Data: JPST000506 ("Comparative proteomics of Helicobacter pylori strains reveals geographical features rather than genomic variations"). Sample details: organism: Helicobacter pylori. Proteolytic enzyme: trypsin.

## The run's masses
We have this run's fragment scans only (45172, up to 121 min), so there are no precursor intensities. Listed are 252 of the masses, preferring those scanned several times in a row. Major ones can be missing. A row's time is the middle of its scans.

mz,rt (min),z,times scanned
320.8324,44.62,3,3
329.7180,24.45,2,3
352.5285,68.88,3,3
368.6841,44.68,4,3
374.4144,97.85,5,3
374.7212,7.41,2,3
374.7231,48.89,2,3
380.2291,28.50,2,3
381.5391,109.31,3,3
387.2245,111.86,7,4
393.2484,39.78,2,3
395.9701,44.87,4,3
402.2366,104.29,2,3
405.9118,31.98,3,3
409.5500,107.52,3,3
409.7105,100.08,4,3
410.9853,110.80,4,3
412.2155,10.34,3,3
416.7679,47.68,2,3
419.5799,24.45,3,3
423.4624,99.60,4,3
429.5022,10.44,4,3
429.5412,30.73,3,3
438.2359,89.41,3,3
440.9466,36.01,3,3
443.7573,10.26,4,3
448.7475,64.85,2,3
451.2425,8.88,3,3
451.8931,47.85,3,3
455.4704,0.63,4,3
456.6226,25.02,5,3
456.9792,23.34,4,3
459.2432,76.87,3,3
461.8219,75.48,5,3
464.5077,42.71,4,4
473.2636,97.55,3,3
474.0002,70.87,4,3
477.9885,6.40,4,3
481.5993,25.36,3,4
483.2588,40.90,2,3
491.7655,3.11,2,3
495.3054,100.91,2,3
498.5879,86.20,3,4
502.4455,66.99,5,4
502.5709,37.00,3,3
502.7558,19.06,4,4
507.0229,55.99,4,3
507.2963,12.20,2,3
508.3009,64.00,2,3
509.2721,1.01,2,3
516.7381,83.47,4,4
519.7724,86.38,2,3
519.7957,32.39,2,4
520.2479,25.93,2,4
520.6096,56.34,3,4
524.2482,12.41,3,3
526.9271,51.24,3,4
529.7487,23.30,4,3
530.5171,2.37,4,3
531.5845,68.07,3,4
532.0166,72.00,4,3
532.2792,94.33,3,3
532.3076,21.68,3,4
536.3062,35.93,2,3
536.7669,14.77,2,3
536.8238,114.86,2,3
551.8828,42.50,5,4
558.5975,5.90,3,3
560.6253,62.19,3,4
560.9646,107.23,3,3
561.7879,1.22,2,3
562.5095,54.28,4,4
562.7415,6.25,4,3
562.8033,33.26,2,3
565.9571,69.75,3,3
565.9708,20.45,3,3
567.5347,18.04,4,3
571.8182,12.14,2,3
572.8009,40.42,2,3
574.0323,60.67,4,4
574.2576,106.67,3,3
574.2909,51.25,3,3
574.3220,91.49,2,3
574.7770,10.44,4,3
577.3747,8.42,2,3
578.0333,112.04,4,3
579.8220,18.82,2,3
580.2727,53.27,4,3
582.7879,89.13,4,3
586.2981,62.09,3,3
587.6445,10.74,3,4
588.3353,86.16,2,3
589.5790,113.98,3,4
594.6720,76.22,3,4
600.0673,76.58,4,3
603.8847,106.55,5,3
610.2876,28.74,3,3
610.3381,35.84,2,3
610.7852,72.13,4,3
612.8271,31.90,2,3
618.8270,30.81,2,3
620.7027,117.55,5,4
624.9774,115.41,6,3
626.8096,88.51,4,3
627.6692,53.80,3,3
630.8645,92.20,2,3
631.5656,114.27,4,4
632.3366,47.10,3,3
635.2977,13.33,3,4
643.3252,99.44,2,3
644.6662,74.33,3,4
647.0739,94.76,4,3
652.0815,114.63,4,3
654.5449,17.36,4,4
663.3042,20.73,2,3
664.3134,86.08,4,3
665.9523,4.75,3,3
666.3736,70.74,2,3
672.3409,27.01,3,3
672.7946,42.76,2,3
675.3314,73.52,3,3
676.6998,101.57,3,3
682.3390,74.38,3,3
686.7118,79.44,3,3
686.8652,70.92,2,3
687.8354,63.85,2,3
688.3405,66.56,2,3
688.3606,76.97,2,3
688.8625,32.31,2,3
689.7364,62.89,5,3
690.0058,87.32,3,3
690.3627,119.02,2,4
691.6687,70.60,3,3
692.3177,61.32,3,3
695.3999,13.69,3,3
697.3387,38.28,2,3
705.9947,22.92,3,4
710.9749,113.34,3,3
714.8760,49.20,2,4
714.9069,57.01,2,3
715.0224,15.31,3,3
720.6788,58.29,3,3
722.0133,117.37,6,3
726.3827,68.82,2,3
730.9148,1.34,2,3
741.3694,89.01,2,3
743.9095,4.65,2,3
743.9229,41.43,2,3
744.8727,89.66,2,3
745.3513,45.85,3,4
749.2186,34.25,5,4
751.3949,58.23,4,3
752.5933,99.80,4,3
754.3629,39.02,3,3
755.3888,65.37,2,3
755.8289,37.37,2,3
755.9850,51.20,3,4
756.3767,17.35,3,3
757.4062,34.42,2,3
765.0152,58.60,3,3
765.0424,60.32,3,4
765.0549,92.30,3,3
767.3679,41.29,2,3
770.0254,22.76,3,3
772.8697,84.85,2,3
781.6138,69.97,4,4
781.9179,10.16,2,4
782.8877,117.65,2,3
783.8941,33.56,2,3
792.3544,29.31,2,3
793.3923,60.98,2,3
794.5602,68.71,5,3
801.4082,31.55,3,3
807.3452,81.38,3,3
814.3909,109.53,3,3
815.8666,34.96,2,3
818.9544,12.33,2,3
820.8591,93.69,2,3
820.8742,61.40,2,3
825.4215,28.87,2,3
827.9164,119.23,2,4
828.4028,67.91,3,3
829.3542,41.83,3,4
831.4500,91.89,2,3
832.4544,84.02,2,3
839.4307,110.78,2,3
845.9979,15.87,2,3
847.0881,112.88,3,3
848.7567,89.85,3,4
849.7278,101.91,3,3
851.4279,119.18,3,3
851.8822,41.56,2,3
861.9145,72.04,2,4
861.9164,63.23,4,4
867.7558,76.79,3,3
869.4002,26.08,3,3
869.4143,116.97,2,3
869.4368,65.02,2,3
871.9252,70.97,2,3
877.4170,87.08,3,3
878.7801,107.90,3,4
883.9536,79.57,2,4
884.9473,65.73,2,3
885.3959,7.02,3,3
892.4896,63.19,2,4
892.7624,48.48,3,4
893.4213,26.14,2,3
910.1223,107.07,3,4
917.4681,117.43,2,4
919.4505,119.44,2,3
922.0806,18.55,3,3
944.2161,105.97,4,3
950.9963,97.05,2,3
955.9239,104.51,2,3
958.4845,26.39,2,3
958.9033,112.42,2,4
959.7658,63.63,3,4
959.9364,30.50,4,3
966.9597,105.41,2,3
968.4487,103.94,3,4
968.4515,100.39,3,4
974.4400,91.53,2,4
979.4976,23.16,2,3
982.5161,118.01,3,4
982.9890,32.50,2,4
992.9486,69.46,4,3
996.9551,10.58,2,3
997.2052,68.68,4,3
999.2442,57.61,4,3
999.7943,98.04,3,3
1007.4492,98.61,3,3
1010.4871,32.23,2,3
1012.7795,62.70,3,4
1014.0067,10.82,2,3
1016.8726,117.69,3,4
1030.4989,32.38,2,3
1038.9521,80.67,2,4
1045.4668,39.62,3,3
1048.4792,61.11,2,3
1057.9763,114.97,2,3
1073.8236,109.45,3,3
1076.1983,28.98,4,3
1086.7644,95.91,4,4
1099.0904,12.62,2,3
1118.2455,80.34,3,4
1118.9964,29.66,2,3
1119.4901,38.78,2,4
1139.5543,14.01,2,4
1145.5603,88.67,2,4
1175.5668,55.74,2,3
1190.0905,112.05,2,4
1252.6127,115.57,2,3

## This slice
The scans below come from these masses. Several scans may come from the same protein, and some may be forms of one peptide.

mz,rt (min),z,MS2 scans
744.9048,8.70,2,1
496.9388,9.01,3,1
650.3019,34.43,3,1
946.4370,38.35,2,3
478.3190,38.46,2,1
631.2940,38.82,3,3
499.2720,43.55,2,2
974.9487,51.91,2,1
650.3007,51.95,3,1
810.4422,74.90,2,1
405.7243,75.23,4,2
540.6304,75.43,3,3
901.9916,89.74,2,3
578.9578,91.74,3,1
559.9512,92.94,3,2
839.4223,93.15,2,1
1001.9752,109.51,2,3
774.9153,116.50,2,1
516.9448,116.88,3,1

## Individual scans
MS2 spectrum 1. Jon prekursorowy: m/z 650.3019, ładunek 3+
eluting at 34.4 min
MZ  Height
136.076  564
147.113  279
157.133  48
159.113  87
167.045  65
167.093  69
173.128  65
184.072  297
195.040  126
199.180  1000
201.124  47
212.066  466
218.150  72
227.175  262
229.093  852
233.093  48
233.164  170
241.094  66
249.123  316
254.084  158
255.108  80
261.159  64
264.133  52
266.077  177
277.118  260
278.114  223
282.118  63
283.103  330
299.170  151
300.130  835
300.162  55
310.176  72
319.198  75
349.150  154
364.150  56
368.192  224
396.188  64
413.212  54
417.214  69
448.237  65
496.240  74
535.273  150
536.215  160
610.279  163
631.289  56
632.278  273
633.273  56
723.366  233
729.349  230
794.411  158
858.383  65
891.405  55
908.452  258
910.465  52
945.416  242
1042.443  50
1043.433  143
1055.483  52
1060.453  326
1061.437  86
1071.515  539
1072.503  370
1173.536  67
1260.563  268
Ion assignments: 147.113 -> y1, 201.124 -> y2-NH3, 212.066 -> b2-NH3, 218.150 -> y2, 229.093 -> b2, 282.118 -> b3-H2O, 283.103 -> b3-NH3, 299.170 -> internal-NAL, 300.130 -> b3, 319.198 -> y3, 364.150 -> internal-FES, 396.188 -> b4-NH3, 413.212 -> b4, 448.237 -> y4, 535.273 -> y5, 729.349 -> y6, 858.383 -> y7, 945.416 -> y8, 1042.443 -> y9-H2O, 1043.433 -> y9-NH3, 1060.453 -> y9, 1173.536 -> y10, 1260.563 -> y11
Possible sequences:
1. NNALFESLDSEH(+57.02)SETAK, 0.90
From: Beta sliding clamp (B0X64_10510, A0A4Y4XE32)

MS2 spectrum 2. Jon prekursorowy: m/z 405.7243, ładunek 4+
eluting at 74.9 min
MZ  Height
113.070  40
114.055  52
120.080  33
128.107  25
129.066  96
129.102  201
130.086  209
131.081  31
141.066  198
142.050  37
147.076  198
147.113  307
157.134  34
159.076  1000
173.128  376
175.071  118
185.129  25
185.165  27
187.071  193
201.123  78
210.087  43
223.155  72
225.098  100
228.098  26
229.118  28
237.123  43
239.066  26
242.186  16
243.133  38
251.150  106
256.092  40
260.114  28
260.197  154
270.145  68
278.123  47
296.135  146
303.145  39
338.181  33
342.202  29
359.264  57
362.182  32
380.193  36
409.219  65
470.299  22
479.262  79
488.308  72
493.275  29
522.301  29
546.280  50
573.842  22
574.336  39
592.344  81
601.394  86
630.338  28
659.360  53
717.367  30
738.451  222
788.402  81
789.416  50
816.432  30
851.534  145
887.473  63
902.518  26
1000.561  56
Ion assignments: 129.102 -> y1-H2O, 130.086 -> y1-NH3, 147.076 -> internal-SS-CO, 147.113 -> y1, 157.134 -> internal-IA-CO, 159.076 -> a2, 173.128 -> internal-SI-CO, 175.071 -> internal-SS, 185.129 -> internal-IA, 187.071 -> b2, 201.123 -> internal-SI, 223.155 -> internal-HI-CO, 225.098 -> internal-SH, 229.118 -> internal-EV, 242.186 -> y2-H2O, 243.133 -> internal-LE, 251.150 -> internal-HI, 256.092 -> b3-H2O, 260.197 -> y2, 278.123 -> internal-ASH-H2O, 296.135 -> internal-ASH, 338.181 -> internal-SHI, 342.202 -> internal-LEV, 359.264 -> y3, 362.182 -> internal-HLE-H2O, 380.193 -> internal-HLE, 409.219 -> internal-IASH, 470.299 -> y4-H2O, 479.262 -> internal-HLEV, 488.308 -> y4, 493.275 -> internal-IHLE, 601.394 -> y5, 738.451 -> y6, 851.534 -> y7
Possible sequences:
1. DASSIASHIHLEVIK, 0.99
From: Beta sliding clamp (B0X64_10510, A0A4Y4XE32)

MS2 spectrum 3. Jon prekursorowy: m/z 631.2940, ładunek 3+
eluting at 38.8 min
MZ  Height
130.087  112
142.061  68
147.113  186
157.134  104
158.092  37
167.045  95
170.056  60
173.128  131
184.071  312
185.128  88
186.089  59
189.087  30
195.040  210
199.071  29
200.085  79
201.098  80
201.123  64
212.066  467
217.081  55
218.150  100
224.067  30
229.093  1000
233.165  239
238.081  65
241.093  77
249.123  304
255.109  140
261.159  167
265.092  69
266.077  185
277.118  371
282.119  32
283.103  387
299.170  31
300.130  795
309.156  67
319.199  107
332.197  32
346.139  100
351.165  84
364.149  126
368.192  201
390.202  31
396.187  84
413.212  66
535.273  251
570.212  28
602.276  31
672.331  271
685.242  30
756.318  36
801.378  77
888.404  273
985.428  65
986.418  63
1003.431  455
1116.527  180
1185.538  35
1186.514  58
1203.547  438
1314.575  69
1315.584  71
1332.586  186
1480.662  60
Against scan 1, this peptide measures about 57.02 Da lighter. Recurring here: scan 1's b2, b3, b4, y1, y2, y3 and y5. Moved by the same mass: scan 1's y6 to 672.331, y8 to 888.404, y9 to 1003.431, y11 to 1203.547.
Ion assignments: 130.087 -> y1-NH3, 147.113 -> y1, 157.134 -> internal-AL-CO, 158.092 -> internal-NA-CO, 185.128 -> internal-AL, 186.089 -> internal-NA, 189.087 -> internal-ES-CO, 199.071 -> internal-ES-H2O, 201.098 -> a2, 201.123 -> y2-NH3, 212.066 -> b2-NH3, 217.081 -> internal-ES, 218.150 -> y2, 229.093 -> b2, 233.165 -> internal-LF-CO, 249.123 -> internal-FE-CO, 261.159 -> internal-LF, 277.118 -> internal-FE, 282.119 -> b3-H2O, 283.103 -> b3-NH3, 299.170 -> internal-NAL, 300.130 -> b3, 319.199 -> y3, 332.197 -> internal-ALF, 346.139 -> internal-FES-H2O, 364.149 -> internal-FES, 390.202 -> internal-LFE, 396.187 -> b4-NH3, 413.212 -> b4, 535.273 -> y5, 602.276 -> y11²⁺, 672.331 -> y6, 801.378 -> y7, 888.404 -> y8, 985.428 -> y9-H2O, 1003.431 -> y9, 1185.538 -> y11-H2O, 1186.514 -> y11-NH3, 1203.547 -> y11, 1314.575 -> y12-H2O, 1315.584 -> y12-H2O+i, 1332.586 -> y12
Possible sequences:
1. NNALFESLDSEHSETAK, 0.99
From: Beta sliding clamp (B0X64_10510, A0A4Y4XE32)

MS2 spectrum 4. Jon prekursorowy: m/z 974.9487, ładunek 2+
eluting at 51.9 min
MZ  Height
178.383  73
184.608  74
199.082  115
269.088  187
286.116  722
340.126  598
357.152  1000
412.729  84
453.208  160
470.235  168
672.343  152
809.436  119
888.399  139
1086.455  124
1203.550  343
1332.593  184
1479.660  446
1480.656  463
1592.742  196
Ion assignments: none
Possible sequences: not identified

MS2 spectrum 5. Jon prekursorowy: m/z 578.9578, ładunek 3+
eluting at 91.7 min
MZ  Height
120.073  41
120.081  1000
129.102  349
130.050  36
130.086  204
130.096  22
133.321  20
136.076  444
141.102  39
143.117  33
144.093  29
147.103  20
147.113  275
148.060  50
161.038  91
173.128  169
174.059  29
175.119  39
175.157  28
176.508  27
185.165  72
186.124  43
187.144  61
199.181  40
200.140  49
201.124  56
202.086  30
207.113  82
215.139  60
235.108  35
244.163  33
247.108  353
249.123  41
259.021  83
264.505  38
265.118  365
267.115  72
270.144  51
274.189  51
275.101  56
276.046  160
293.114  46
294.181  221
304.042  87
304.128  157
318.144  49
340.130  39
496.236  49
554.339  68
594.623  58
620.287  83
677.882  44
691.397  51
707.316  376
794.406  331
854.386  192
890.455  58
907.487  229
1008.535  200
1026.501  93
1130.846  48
Ion assignments: 120.081 -> immonium F, 129.102 -> y1-H2O, 130.086 -> y1-NH3, 136.076 -> immonium Y, 147.113 -> y1, 173.128 -> internal-IS-CO, 187.144 -> internal-TL-CO, 201.124 -> internal-IS, 207.113 -> internal-SF-CO, 215.139 -> internal-TL, 235.108 -> internal-SF, 249.123 -> internal-FT, 265.118 -> a2, 275.101 -> b2-H2O, 293.114 -> b2, 294.181 -> y2, 794.406 -> y6, 890.455 -> y7-NH3, 907.487 -> y7, 1008.535 -> y8
Possible sequences:
1. EYISSFTLGK(+57.02)EEFK, 0.10
2. EYLSSFTLGK(+57.02)EEFK, 0.10
3. EYISSFTLGKEE(+57.02)FK, 0.10
4. EYISSFTLGKE(+57.02)EFK, 0.10
5. none of these, 0.60
From: Beta sliding clamp (B0X64_10510, A0A4Y4XE32), if the peptide is right

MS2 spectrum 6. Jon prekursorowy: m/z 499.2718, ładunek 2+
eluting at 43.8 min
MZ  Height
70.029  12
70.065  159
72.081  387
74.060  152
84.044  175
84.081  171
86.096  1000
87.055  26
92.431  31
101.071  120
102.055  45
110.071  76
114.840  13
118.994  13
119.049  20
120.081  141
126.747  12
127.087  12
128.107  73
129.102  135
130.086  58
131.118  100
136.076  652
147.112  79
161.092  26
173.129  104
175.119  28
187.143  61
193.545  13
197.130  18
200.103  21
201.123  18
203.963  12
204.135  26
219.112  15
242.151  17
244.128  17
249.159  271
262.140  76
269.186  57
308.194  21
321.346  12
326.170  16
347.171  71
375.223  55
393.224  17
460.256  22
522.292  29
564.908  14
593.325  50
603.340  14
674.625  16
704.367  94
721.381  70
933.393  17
Ion assignments: 84.044 -> immonium Q-NH3, 84.081 -> immonium K-NH3, 86.096 -> immonium L/I, 101.071 -> immonium Q, 120.081 -> immonium F, 129.102 -> y1-H2O, 130.086 -> y1-NH3, 136.076 -> immonium Y, 147.112 -> y1, 200.103 -> internal-QA, 219.112 -> internal-AF, 242.151 -> internal-LQ, 244.128 -> y2-H2O, 249.159 -> a2, 262.140 -> y2, 347.171 -> internal-QAF, 375.223 -> y3, 460.256 -> internal-LQAF, 522.292 -> y4, 593.325 -> y5, 704.367 -> y6-NH3, 721.381 -> y6
Possible sequences:
1. YLQAFLDK, 0.99
From: Beta sliding clamp (B0X64_10510, A0A4Y4XE32)

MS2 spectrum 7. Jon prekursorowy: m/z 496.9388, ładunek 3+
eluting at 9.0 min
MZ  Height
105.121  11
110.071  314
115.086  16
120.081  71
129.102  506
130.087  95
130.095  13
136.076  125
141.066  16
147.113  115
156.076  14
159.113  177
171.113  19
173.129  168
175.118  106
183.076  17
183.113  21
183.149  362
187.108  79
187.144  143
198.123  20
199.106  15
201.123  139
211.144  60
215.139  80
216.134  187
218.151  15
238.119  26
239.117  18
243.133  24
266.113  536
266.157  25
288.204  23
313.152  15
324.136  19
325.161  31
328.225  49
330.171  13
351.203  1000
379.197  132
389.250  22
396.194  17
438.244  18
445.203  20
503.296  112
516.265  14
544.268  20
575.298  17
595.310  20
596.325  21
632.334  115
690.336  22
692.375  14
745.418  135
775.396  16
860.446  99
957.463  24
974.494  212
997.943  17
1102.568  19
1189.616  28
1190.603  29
Ion assignments: 173.129 -> a2, 175.118 -> y1, 183.113 -> b2-H2O, 201.123 -> b2, 288.204 -> y2, 389.250 -> y3, 445.203 -> internal-SKND, 503.296 -> y4, 595.310 -> y10²⁺, 632.334 -> y5, 745.418 -> y6, 860.446 -> y7, 957.463 -> y8-NH3, 974.494 -> y8, 1189.616 -> y10
Possible sequences:
1. ISVSKNDLENTLR, 0.99
From: a variant or close relative of Beta sliding clamp (B0X64_10510, A0A4Y4XE32)

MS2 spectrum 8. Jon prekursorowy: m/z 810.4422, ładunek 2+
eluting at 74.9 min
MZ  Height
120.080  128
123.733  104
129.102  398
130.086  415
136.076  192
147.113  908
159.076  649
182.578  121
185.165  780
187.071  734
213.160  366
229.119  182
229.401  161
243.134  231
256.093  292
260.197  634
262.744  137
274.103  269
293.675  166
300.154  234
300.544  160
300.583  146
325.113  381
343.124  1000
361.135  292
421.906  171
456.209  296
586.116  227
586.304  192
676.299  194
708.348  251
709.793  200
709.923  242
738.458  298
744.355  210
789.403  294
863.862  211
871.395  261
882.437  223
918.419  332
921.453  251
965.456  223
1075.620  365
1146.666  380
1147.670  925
Same neutral mass as scan 2, in a different charge state and at about the same time. Recurring here: that scan's b2, y1, y2 and y6.
Ion assignments: 129.102 -> y1-H2O, 130.086 -> y1-NH3, 147.113 -> y1, 159.076 -> a2, 185.165 -> internal-VI-CO, 187.071 -> b2, 213.160 -> internal-VI, 229.119 -> internal-EV, 243.134 -> internal-LE, 256.093 -> b3-H2O, 260.197 -> y2, 274.103 -> b3, 343.124 -> b4-H2O, 361.135 -> b4, 456.209 -> b5-H2O, 738.458 -> y6, 882.437 -> b9, 1075.620 -> y9, 1146.666 -> y10
Possible sequences:
1. DASSIASHIHLEVIK, 0.99
From: Beta sliding clamp (B0X64_10510, A0A4Y4XE32)

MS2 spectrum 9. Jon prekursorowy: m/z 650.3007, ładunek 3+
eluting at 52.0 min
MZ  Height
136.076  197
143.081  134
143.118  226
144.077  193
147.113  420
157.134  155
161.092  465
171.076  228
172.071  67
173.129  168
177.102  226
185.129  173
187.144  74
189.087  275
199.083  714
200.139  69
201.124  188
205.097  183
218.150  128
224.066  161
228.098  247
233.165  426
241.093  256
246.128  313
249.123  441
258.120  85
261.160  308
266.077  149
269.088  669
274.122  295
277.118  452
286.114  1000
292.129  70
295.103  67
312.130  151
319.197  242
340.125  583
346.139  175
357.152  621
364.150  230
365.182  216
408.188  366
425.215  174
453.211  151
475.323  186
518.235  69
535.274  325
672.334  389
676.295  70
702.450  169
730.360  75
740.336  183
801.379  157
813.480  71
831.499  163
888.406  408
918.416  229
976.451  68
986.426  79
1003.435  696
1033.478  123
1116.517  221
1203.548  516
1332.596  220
The same precursor as scan 1, but 18 min later. A modification may sit on another residue here, which would move the fragments between the two sites. The peaks in common include scan 1's y1, y2, y3 and y5.
Ion assignments: 144.077 -> a1, 147.113 -> y1, 157.134 -> internal-AL-CO, 172.071 -> b1, 185.129 -> internal-AL, 200.139 -> y2-H2O, 201.124 -> y2-NH3, 218.150 -> y2, 233.165 -> internal-LF-CO, 249.123 -> internal-FE-CO, 258.120 -> a2, 261.160 -> internal-LF, 269.088 -> b2-NH3, 277.118 -> internal-FE, 286.114 -> b2, 319.197 -> y3, 340.125 -> b3-NH3, 346.139 -> internal-FES-H2O, 357.152 -> b3, 364.150 -> internal-FES, 453.211 -> b4-NH3, 535.274 -> y5, 672.334 -> y6, 740.336 -> y13²⁺, 801.379 -> y7, 888.406 -> y8, 1003.435 -> y9, 1116.517 -> y10, 1203.548 -> y11, 1332.596 -> y12
Possible sequences:
1. (+57.02)-NNALFESLDSEHSETAK, 0.75
2. none of these, 0.25
From: Beta sliding clamp (B0X64_10510, A0A4Y4XE32), if the peptide is right

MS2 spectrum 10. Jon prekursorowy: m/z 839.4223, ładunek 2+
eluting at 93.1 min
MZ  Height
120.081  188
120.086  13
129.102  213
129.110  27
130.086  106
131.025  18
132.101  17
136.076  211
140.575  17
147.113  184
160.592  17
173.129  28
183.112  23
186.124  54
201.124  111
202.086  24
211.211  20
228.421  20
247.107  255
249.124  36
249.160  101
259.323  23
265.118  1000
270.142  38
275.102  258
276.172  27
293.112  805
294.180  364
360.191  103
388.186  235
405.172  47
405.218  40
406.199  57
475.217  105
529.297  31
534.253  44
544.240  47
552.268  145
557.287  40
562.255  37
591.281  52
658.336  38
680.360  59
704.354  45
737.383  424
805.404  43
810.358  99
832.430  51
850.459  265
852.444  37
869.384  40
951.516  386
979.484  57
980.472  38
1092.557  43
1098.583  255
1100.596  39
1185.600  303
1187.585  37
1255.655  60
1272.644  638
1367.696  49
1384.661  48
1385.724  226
Ion assignments: 120.081 -> immonium F, 129.102 -> y1-H2O, 130.086 -> y1-NH3, 136.076 -> immonium Y, 147.113 -> y1, 173.129 -> internal-IS-CO, 183.112 -> internal-IS-H2O, 186.124 -> internal-GK, 201.124 -> internal-IS, 249.124 -> internal-FT, 265.118 -> a2, 275.102 -> b2-H2O, 276.172 -> y2-H2O, 293.112 -> b2, 294.180 -> y2, 388.186 -> b3-H2O, 405.218 -> y3-H2O, 406.199 -> b3, 475.217 -> b4-H2O, 534.253 -> y4-H2O, 552.268 -> y4, 562.255 -> b5-H2O, 680.360 -> y5, 737.383 -> y6, 810.358 -> b7-H2O, 850.459 -> y7, 951.516 -> y8, 980.472 -> b9-H2O, 1098.583 -> y9, 1185.600 -> y10, 1272.644 -> y11, 1384.661 -> b12, 1385.724 -> y12
Possible sequences:
1. EYISSFTLGKEEFK, 0.50
2. EYLSSFTLGKEEFK, 0.50
Leucine and isoleucine cannot be told apart here.
From: Beta sliding clamp (B0X64_10510, A0A4Y4XE32)

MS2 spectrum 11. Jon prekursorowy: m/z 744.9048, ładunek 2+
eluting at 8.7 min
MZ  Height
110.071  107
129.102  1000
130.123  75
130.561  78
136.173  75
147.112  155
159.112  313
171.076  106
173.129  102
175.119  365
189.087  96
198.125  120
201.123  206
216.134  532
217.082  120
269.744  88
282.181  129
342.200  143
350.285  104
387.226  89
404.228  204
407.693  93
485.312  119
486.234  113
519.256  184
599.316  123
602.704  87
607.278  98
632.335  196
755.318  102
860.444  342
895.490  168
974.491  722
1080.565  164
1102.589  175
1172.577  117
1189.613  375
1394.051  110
Same neutral mass as scan 7, in a different charge state and at about the same time. Recurring here: that scan's b2, y1, y5, y7, y8 and y10.
Ion assignments: 173.129 -> a2, 175.119 -> y1, 201.123 -> b2, 282.181 -> b3-H2O, 387.226 -> b4, 632.335 -> y5, 860.444 -> y7, 974.491 -> y8, 1102.589 -> y9, 1172.577 -> y10-NH3, 1189.613 -> y10
Possible sequences:
1. ISVSKNDLENTLR, 0.99
From: a variant or close relative of Beta sliding clamp (B0X64_10510, A0A4Y4XE32)

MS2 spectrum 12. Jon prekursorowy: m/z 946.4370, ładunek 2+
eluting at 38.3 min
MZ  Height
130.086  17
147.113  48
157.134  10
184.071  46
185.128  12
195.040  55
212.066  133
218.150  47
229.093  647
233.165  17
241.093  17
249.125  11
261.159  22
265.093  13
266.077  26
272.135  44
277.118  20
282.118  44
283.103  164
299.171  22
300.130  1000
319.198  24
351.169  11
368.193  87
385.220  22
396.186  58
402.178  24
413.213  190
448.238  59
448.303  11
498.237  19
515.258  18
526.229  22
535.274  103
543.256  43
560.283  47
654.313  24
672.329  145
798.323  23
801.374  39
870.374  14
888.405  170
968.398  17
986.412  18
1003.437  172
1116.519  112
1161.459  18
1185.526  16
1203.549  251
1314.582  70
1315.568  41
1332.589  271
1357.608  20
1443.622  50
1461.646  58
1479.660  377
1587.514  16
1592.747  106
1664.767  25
Same neutral mass as scan 3, at another charge and at about the same time. The peaks in common include that scan's y3, y5, y6, y7, y8, y9, y11 and y12.
Ion assignments: 130.086 -> y1-NH3, 147.113 -> y1, 157.134 -> internal-AL-CO, 185.128 -> internal-AL, 212.066 -> b2-NH3, 218.150 -> y2, 229.093 -> b2, 233.165 -> internal-LF-CO, 249.125 -> internal-FE-CO, 261.159 -> internal-LF, 272.135 -> a3, 277.118 -> internal-FE, 282.118 -> b3-H2O, 283.103 -> b3-NH3, 299.171 -> internal-NAL, 300.130 -> b3, 319.198 -> y3, 385.220 -> a4, 396.186 -> b4-NH3, 413.213 -> b4, 448.238 -> y4, 535.274 -> y5, 543.256 -> b5-NH3, 560.283 -> b5, 654.313 -> y6-H2O, 672.329 -> y6, 801.374 -> y7, 888.405 -> y8, 986.412 -> y9-NH3, 1003.437 -> y9, 1116.519 -> y10, 1185.526 -> y11-H2O, 1203.549 -> y11, 1314.582 -> y12-H2O, 1315.568 -> y12-NH3, 1332.589 -> y12, 1357.608 -> b12, 1461.646 -> y13-H2O, 1479.660 -> y13, 1592.747 -> y14
Possible sequences:
1. NNALFESLDSEHSETAK, 0.99
From: Beta sliding clamp (B0X64_10510, A0A4Y4XE32)

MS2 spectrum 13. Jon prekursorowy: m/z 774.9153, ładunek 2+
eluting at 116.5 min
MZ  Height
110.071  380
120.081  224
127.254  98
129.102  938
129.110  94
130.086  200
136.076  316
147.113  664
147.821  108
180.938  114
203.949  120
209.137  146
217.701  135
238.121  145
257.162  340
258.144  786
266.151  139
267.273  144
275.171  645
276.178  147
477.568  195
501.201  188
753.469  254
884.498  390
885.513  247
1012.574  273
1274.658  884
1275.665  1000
Ion assignments: 120.081 -> immonium F, 129.102 -> y1-H2O, 130.086 -> y1-NH3, 147.113 -> y1, 257.162 -> y2-H2O, 258.144 -> y2-NH3, 275.171 -> y2, 753.469 -> b7, 884.498 -> b8, 1012.574 -> b9, 1274.658 -> b11, 1275.665 -> b11+i
Possible sequences:
1. RELAGILMQFDQK, 0.90
From: Beta sliding clamp (B0X64_10510, A0A4Y4XE32)

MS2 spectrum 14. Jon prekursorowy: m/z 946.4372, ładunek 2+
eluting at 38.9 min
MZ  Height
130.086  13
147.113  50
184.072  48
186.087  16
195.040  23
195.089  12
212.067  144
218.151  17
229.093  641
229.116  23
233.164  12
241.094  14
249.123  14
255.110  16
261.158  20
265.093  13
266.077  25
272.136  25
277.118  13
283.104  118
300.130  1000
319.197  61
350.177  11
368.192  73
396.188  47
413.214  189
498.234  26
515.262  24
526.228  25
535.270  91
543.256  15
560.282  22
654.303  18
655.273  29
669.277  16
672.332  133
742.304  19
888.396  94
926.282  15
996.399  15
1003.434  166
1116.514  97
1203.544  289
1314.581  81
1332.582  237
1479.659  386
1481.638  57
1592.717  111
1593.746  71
The same neutral mass as scan 3, in a different charge state and at about the same time. The peaks in common include that scan's y2, y3, y5, y6, y8, y9, y11 and y12.
Ion assignments: 130.086 -> y1-NH3, 147.113 -> y1, 186.087 -> internal-NA, 212.067 -> b2-NH3, 218.151 -> y2, 229.093 -> b2, 229.116 -> internal-LD, 233.164 -> internal-LF-CO, 249.123 -> internal-FE-CO, 261.158 -> internal-LF, 272.136 -> a3, 277.118 -> internal-FE, 283.104 -> b3-NH3, 300.130 -> b3, 319.197 -> y3, 396.188 -> b4-NH3, 413.214 -> b4, 535.270 -> y5, 543.256 -> b5-NH3, 560.282 -> b5, 672.332 -> y6, 888.396 -> y8, 1003.434 -> y9, 1116.514 -> y10, 1203.544 -> y11, 1314.581 -> y12-H2O, 1332.582 -> y12, 1479.659 -> y13
Possible sequences:
1. NNALFESLDSEHSETAK, 0.99
From: Beta sliding clamp (B0X64_10510, A0A4Y4XE32)

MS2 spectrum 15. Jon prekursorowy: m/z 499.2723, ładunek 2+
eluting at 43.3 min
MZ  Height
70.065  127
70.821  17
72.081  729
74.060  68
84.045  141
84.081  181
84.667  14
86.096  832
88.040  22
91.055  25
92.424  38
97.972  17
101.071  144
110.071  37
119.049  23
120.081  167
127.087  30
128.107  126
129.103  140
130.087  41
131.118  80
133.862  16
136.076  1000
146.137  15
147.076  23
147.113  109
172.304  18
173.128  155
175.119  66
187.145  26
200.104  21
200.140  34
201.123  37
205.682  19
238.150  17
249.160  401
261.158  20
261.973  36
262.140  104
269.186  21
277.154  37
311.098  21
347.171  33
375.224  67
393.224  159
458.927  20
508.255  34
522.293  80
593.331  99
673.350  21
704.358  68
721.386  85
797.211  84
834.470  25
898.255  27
The same precursor as scan 6. The peaks in common include that scan's y1, y2, y3, y4, y5 and y6.
Ion assignments: 84.045 -> immonium Q-NH3, 84.081 -> immonium K-NH3, 86.096 -> immonium L/I, 88.040 -> immonium D, 101.071 -> immonium Q, 120.081 -> immonium F, 129.103 -> y1-H2O, 130.087 -> y1-NH3, 136.076 -> immonium Y, 147.113 -> y1, 200.104 -> internal-QA, 249.160 -> a2, 261.158 -> internal-FL, 262.140 -> y2, 277.154 -> b2, 347.171 -> internal-QAF, 375.224 -> y3, 522.293 -> y4, 593.331 -> y5, 704.358 -> y6-NH3, 721.386 -> y6, 834.470 -> y7
Possible sequences:
1. YLQAFLDK, 0.99
From: Beta sliding clamp (B0X64_10510, A0A4Y4XE32)

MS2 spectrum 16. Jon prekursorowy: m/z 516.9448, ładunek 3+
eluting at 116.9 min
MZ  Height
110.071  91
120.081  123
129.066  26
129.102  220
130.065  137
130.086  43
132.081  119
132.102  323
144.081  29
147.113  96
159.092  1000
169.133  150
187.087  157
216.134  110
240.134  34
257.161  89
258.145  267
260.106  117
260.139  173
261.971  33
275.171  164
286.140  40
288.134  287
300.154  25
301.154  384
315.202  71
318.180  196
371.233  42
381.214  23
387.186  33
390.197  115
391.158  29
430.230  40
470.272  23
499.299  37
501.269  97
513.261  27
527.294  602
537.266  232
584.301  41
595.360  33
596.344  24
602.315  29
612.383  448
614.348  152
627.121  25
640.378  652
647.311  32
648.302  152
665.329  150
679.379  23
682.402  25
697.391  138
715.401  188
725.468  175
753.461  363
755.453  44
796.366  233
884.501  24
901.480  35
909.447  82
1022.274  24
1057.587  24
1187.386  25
Same neutral mass as scan 13, in a different charge state and at about the same time. The peaks in common include scan 13's b7, b8, y1 and y2.
Ion assignments: 120.081 -> immonium F, 129.102 -> y1-H2O, 130.086 -> y1-NH3, 147.113 -> y1, 187.087 -> y3-NH3²⁺, 257.161 -> y2-H2O, 258.145 -> y2-NH3, 275.171 -> y2, 390.197 -> y3, 470.272 -> b4, 499.299 -> a5, 527.294 -> b5, 537.266 -> y4, 612.383 -> a6, 640.378 -> b6, 647.311 -> y5-H2O, 648.302 -> y5-NH3, 665.329 -> y5, 725.468 -> a7, 753.461 -> b7, 796.366 -> y6, 884.501 -> b8, 909.447 -> y7
Possible sequences:
1. RELAGILMQFDQK, 0.99
From: Beta sliding clamp (B0X64_10510, A0A4Y4XE32)
Looks chimeric with: SKVDAITWL (2+), giving 132.102 -> y1, 216.134 -> b2, 315.202 -> b3, 318.180 -> y2, 430.230 -> b4, 501.269 -> b5, 614.348 -> b6, 715.401 -> b7, 901.480 -> b8

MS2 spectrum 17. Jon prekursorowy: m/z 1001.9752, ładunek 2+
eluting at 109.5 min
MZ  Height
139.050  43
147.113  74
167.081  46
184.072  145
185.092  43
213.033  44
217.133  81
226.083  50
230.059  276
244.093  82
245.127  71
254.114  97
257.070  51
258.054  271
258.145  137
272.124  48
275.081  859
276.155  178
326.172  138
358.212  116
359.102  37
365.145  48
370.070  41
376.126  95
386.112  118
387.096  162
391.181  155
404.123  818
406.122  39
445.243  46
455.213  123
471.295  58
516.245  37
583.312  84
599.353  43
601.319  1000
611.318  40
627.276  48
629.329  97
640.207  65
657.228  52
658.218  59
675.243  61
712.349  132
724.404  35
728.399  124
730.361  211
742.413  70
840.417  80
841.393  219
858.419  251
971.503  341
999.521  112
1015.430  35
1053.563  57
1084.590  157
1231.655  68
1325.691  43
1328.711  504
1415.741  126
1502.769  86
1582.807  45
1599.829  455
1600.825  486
Ion assignments: 147.113 -> y1, 167.081 -> internal-PS-H2O, 185.092 -> internal-PS, 217.133 -> internal-PF-CO, 226.083 -> internal-NE-H2O, 244.093 -> internal-NE, 245.127 -> internal-PF, 254.114 -> internal-PSS-H2O, 257.070 -> b2-H2O, 258.054 -> b2-NH3, 258.145 -> y2-H2O, 272.124 -> internal-PSS, 275.081 -> b2, 276.155 -> y2, 326.172 -> internal-PLD, 358.212 -> internal-PFL, 376.126 -> a3, 386.112 -> b3-H2O, 387.096 -> b3-NH3, 391.181 -> y3, 404.123 -> b3, 445.243 -> internal-SPFL, 455.213 -> internal-EPLD, 471.295 -> internal-PFLI, 516.245 -> internal-PSSPF, 583.312 -> y5-H2O, 599.353 -> internal-PFLIQ, 601.319 -> y5, 629.329 -> internal-PSSPFL, 657.228 -> b6-H2O, 658.218 -> b6-NH3, 675.243 -> b6, 712.349 -> y6-H2O, 728.399 -> internal-PFLIQE, 730.361 -> y6, 840.417 -> y7-H2O, 841.393 -> y7-NH3, 858.419 -> y7, 971.503 -> y8, 1084.590 -> y9, 1231.655 -> y10, 1328.711 -> y11, 1415.741 -> y12, 1502.769 -> y13, 1582.807 -> y14-NH3, 1599.829 -> y14, 1600.825 -> y14+i
Possible sequences:
1. C(+57.02)NEPSSPFLIQEPLDEK, 0.99
From: Beta sliding clamp (B0X64_10510, A0A4Y4XE32)

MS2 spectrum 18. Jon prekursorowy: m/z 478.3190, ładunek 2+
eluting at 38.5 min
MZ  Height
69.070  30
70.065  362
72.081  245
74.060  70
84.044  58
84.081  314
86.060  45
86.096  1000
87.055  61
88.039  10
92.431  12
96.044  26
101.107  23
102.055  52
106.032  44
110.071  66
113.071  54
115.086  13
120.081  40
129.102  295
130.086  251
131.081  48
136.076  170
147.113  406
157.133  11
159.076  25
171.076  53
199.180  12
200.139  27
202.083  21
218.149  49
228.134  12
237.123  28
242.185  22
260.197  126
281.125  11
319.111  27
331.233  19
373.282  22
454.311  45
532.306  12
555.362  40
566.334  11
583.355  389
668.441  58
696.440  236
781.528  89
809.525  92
Ion assignments: 84.044 -> immonium E-H2O, 84.081 -> immonium K-NH3, 86.096 -> immonium L/I, 101.107 -> immonium K, 102.055 -> immonium E, 129.102 -> y1-H2O, 130.086 -> y1-NH3, 147.113 -> y1, 242.185 -> y2-H2O, 260.197 -> y2, 373.282 -> y3, 454.311 -> b4, 555.362 -> a5, 566.334 -> b5-NH3, 583.355 -> b5, 668.441 -> a6, 696.440 -> b6, 781.528 -> a7, 809.525 -> b7
Possible sequences:
1. RALLEILK, 0.95
From: Beta sliding clamp (B0X64_10510, A0A4Y4XE32)

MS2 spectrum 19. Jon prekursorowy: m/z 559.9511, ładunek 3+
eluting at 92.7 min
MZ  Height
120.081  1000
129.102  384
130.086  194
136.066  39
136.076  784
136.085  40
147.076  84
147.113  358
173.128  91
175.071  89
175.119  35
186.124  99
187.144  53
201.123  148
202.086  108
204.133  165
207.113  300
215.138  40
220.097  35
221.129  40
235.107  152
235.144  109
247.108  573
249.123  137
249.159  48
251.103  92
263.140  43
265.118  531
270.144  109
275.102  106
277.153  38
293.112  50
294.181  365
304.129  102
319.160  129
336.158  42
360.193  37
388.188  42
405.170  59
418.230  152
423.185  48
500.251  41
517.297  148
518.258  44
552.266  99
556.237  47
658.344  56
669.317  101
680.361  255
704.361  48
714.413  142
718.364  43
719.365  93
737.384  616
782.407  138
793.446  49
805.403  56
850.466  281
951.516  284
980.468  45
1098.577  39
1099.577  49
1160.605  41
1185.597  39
Ion assignments: 120.081 -> immonium F, 129.102 -> y1-H2O, 130.086 -> y1-NH3, 136.076 -> immonium Y, 147.076 -> internal-SS-CO, 147.113 -> y1, 173.128 -> internal-IS-CO, 175.071 -> internal-SS, 186.124 -> internal-GK, 187.144 -> internal-TL-CO, 201.123 -> internal-IS, 207.113 -> internal-SF-CO, 215.138 -> internal-TL, 221.129 -> internal-FT-CO, 235.107 -> internal-SF, 249.123 -> internal-FT, 265.118 -> a2, 275.102 -> b2-H2O, 277.153 -> y2-NH3, 293.112 -> b2, 294.181 -> y2, 360.193 -> y6-H2O²⁺, 388.188 -> b3-H2O, 423.185 -> internal-SSFT, 552.266 -> y4, 680.361 -> y5, 719.365 -> y6-H2O, 737.384 -> y6, 850.466 -> y7, 951.516 -> y8, 980.468 -> b9-H2O, 1098.577 -> y9, 1099.577 -> y9+i
Possible sequences:
1. EYISSFTLGKEEFK, 0.50
2. EYLSSFTLGKEEFK, 0.50
Leucine and isoleucine cannot be told apart here.
From: Beta sliding clamp (B0X64_10510, A0A4Y4XE32)

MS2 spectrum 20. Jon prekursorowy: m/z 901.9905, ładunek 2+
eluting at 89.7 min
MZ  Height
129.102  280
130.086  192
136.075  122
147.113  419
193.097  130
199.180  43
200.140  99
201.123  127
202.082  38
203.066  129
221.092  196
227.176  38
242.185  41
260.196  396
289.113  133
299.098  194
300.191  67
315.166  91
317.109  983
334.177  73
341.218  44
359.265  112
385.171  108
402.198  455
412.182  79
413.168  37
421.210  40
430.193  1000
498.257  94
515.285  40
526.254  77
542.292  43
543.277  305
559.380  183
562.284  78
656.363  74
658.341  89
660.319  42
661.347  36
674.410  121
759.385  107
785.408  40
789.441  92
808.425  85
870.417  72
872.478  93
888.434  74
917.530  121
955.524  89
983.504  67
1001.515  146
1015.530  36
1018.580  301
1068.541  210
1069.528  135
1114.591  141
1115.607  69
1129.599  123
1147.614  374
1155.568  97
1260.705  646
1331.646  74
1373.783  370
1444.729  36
Ion assignments: 129.102 -> y1-H2O, 130.086 -> y1-NH3, 147.113 -> y1, 199.180 -> internal-II-CO, 201.123 -> internal-SL, 202.082 -> internal-SN, 203.066 -> b2, 227.176 -> internal-II, 242.185 -> y2-H2O, 260.196 -> y2, 289.113 -> a3, 299.098 -> b3-H2O, 300.191 -> internal-SLV, 315.166 -> internal-SNI, 317.109 -> b3, 341.218 -> internal-NII, 359.265 -> y3, 402.198 -> a4, 412.182 -> b4-H2O, 413.168 -> b4-NH3, 430.193 -> b4, 515.285 -> a5, 526.254 -> b5-NH3, 543.277 -> b5, 559.380 -> y5, 656.363 -> b6, 674.410 -> y6, 785.408 -> b7, 789.441 -> y7, 917.530 -> y8, 1018.580 -> y9, 1129.599 -> y10-H2O, 1147.614 -> y10, 1260.705 -> y11, 1331.646 -> b12, 1373.783 -> y12, 1444.729 -> b13
Possible sequences:
1. DSNIILETKDDSLVIK, 0.99
From: Beta sliding clamp (B0X64_10510, A0A4Y4XE32)

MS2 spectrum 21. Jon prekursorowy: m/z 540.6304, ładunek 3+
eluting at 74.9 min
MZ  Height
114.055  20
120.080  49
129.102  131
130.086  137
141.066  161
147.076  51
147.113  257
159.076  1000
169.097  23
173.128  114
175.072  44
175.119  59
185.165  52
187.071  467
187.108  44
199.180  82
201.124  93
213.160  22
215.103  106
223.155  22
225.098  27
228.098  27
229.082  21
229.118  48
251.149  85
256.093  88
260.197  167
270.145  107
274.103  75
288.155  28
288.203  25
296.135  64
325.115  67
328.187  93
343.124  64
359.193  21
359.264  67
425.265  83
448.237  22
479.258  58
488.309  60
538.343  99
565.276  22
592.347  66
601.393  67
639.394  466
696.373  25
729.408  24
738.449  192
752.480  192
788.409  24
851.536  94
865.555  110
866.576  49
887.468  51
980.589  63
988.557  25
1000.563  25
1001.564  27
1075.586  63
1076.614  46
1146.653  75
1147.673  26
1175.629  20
The same neutral mass as scan 8, at another charge and at about the same time. Recurring here: that scan's b2, b3, y1, y2, y6 and y10.
Ion assignments: 129.102 -> y1-H2O, 130.086 -> y1-NH3, 147.076 -> internal-SS-CO, 147.113 -> y1, 159.076 -> a2, 173.128 -> internal-SI-CO, 175.072 -> internal-SS, 185.165 -> internal-VI-CO, 187.071 -> b2, 201.124 -> internal-SI, 213.160 -> internal-VI, 223.155 -> internal-HI-CO, 225.098 -> internal-SH, 229.118 -> internal-EV, 251.149 -> internal-HI, 256.093 -> b3-H2O, 260.197 -> y2, 270.145 -> internal-SSI-H2O, 274.103 -> b3, 288.155 -> internal-SSI, 296.135 -> internal-ASH, 343.124 -> b4-H2O, 359.193 -> internal-ASSI, 359.264 -> y3, 479.258 -> internal-HLEV, 488.309 -> y4, 601.393 -> y5, 738.449 -> y6, 851.536 -> y7, 1146.653 -> y10
Possible sequences:
1. DASSIASHIHLEVIK, 0.99
From: Beta sliding clamp (B0X64_10510, A0A4Y4XE32)
Looks chimeric with: VDLITIHLR (2+), giving 175.119 -> y1, 215.103 -> b2, 288.203 -> y2, 328.187 -> b3, 425.265 -> y3, 538.343 -> y4, 639.394 -> y5, 752.480 -> y6, 980.589 -> y8

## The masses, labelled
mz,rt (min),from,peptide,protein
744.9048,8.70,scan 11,ISVSKNDLENTLR,a variant or close relative of Beta sliding clamp (A0A4Y4XE32)
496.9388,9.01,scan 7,ISVSKNDLENTLR,a variant or close relative of Beta sliding clamp (A0A4Y4XE32)
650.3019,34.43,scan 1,NNALFESLDSEH(+57.02)SETAK,Beta sliding clamp (A0A4Y4XE32)
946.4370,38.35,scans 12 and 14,NNALFESLDSEHSETAK,Beta sliding clamp (A0A4Y4XE32)
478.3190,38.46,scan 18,RALLEILK,Beta sliding clamp (A0A4Y4XE32)
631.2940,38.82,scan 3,NNALFESLDSEHSETAK,Beta sliding clamp (A0A4Y4XE32)
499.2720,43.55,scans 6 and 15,YLQAFLDK,Beta sliding clamp (A0A4Y4XE32)
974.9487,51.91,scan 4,unlabelled,-
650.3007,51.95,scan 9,(+57.02)-NNALFESLDSEHSETAK (uncertain),"Beta sliding clamp (A0A4Y4XE32), if the peptide is right"
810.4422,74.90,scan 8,DASSIASHIHLEVIK,Beta sliding clamp (A0A4Y4XE32)
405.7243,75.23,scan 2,DASSIASHIHLEVIK,Beta sliding clamp (A0A4Y4XE32)
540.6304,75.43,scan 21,DASSIASHIHLEVIK,Beta sliding clamp (A0A4Y4XE32)
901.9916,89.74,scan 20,DSNIILETKDDSLVIK,Beta sliding clamp (A0A4Y4XE32)
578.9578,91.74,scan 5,EYISSFTLGK(+57.02)EEFK (only a guess),"Beta sliding clamp (A0A4Y4XE32), if the peptide is right"
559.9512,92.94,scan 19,EYISSFTLGKEEFK (I or L uncertain),Beta sliding clamp (A0A4Y4XE32)
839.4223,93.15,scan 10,EYISSFTLGKEEFK (I or L uncertain),Beta sliding clamp (A0A4Y4XE32)
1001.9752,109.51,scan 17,C(+57.02)NEPSSPFLIQEPLDEK,Beta sliding clamp (A0A4Y4XE32)
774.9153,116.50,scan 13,RELAGILMQFDQK,Beta sliding clamp (A0A4Y4XE32)
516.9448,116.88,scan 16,RELAGILMQFDQK,Beta sliding clamp (A0A4Y4XE32)

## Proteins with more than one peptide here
- Scans 1, 2, 3, 6, 7, 8, 10, 11, 12, 13, 14, 15, 16, 17, 18, 19, 20 and 21: 9 peptides of Beta sliding clamp (B0X64_10510, A0A4Y4XE32) or of its close relatives. Scans 5 and 9 may belong here too.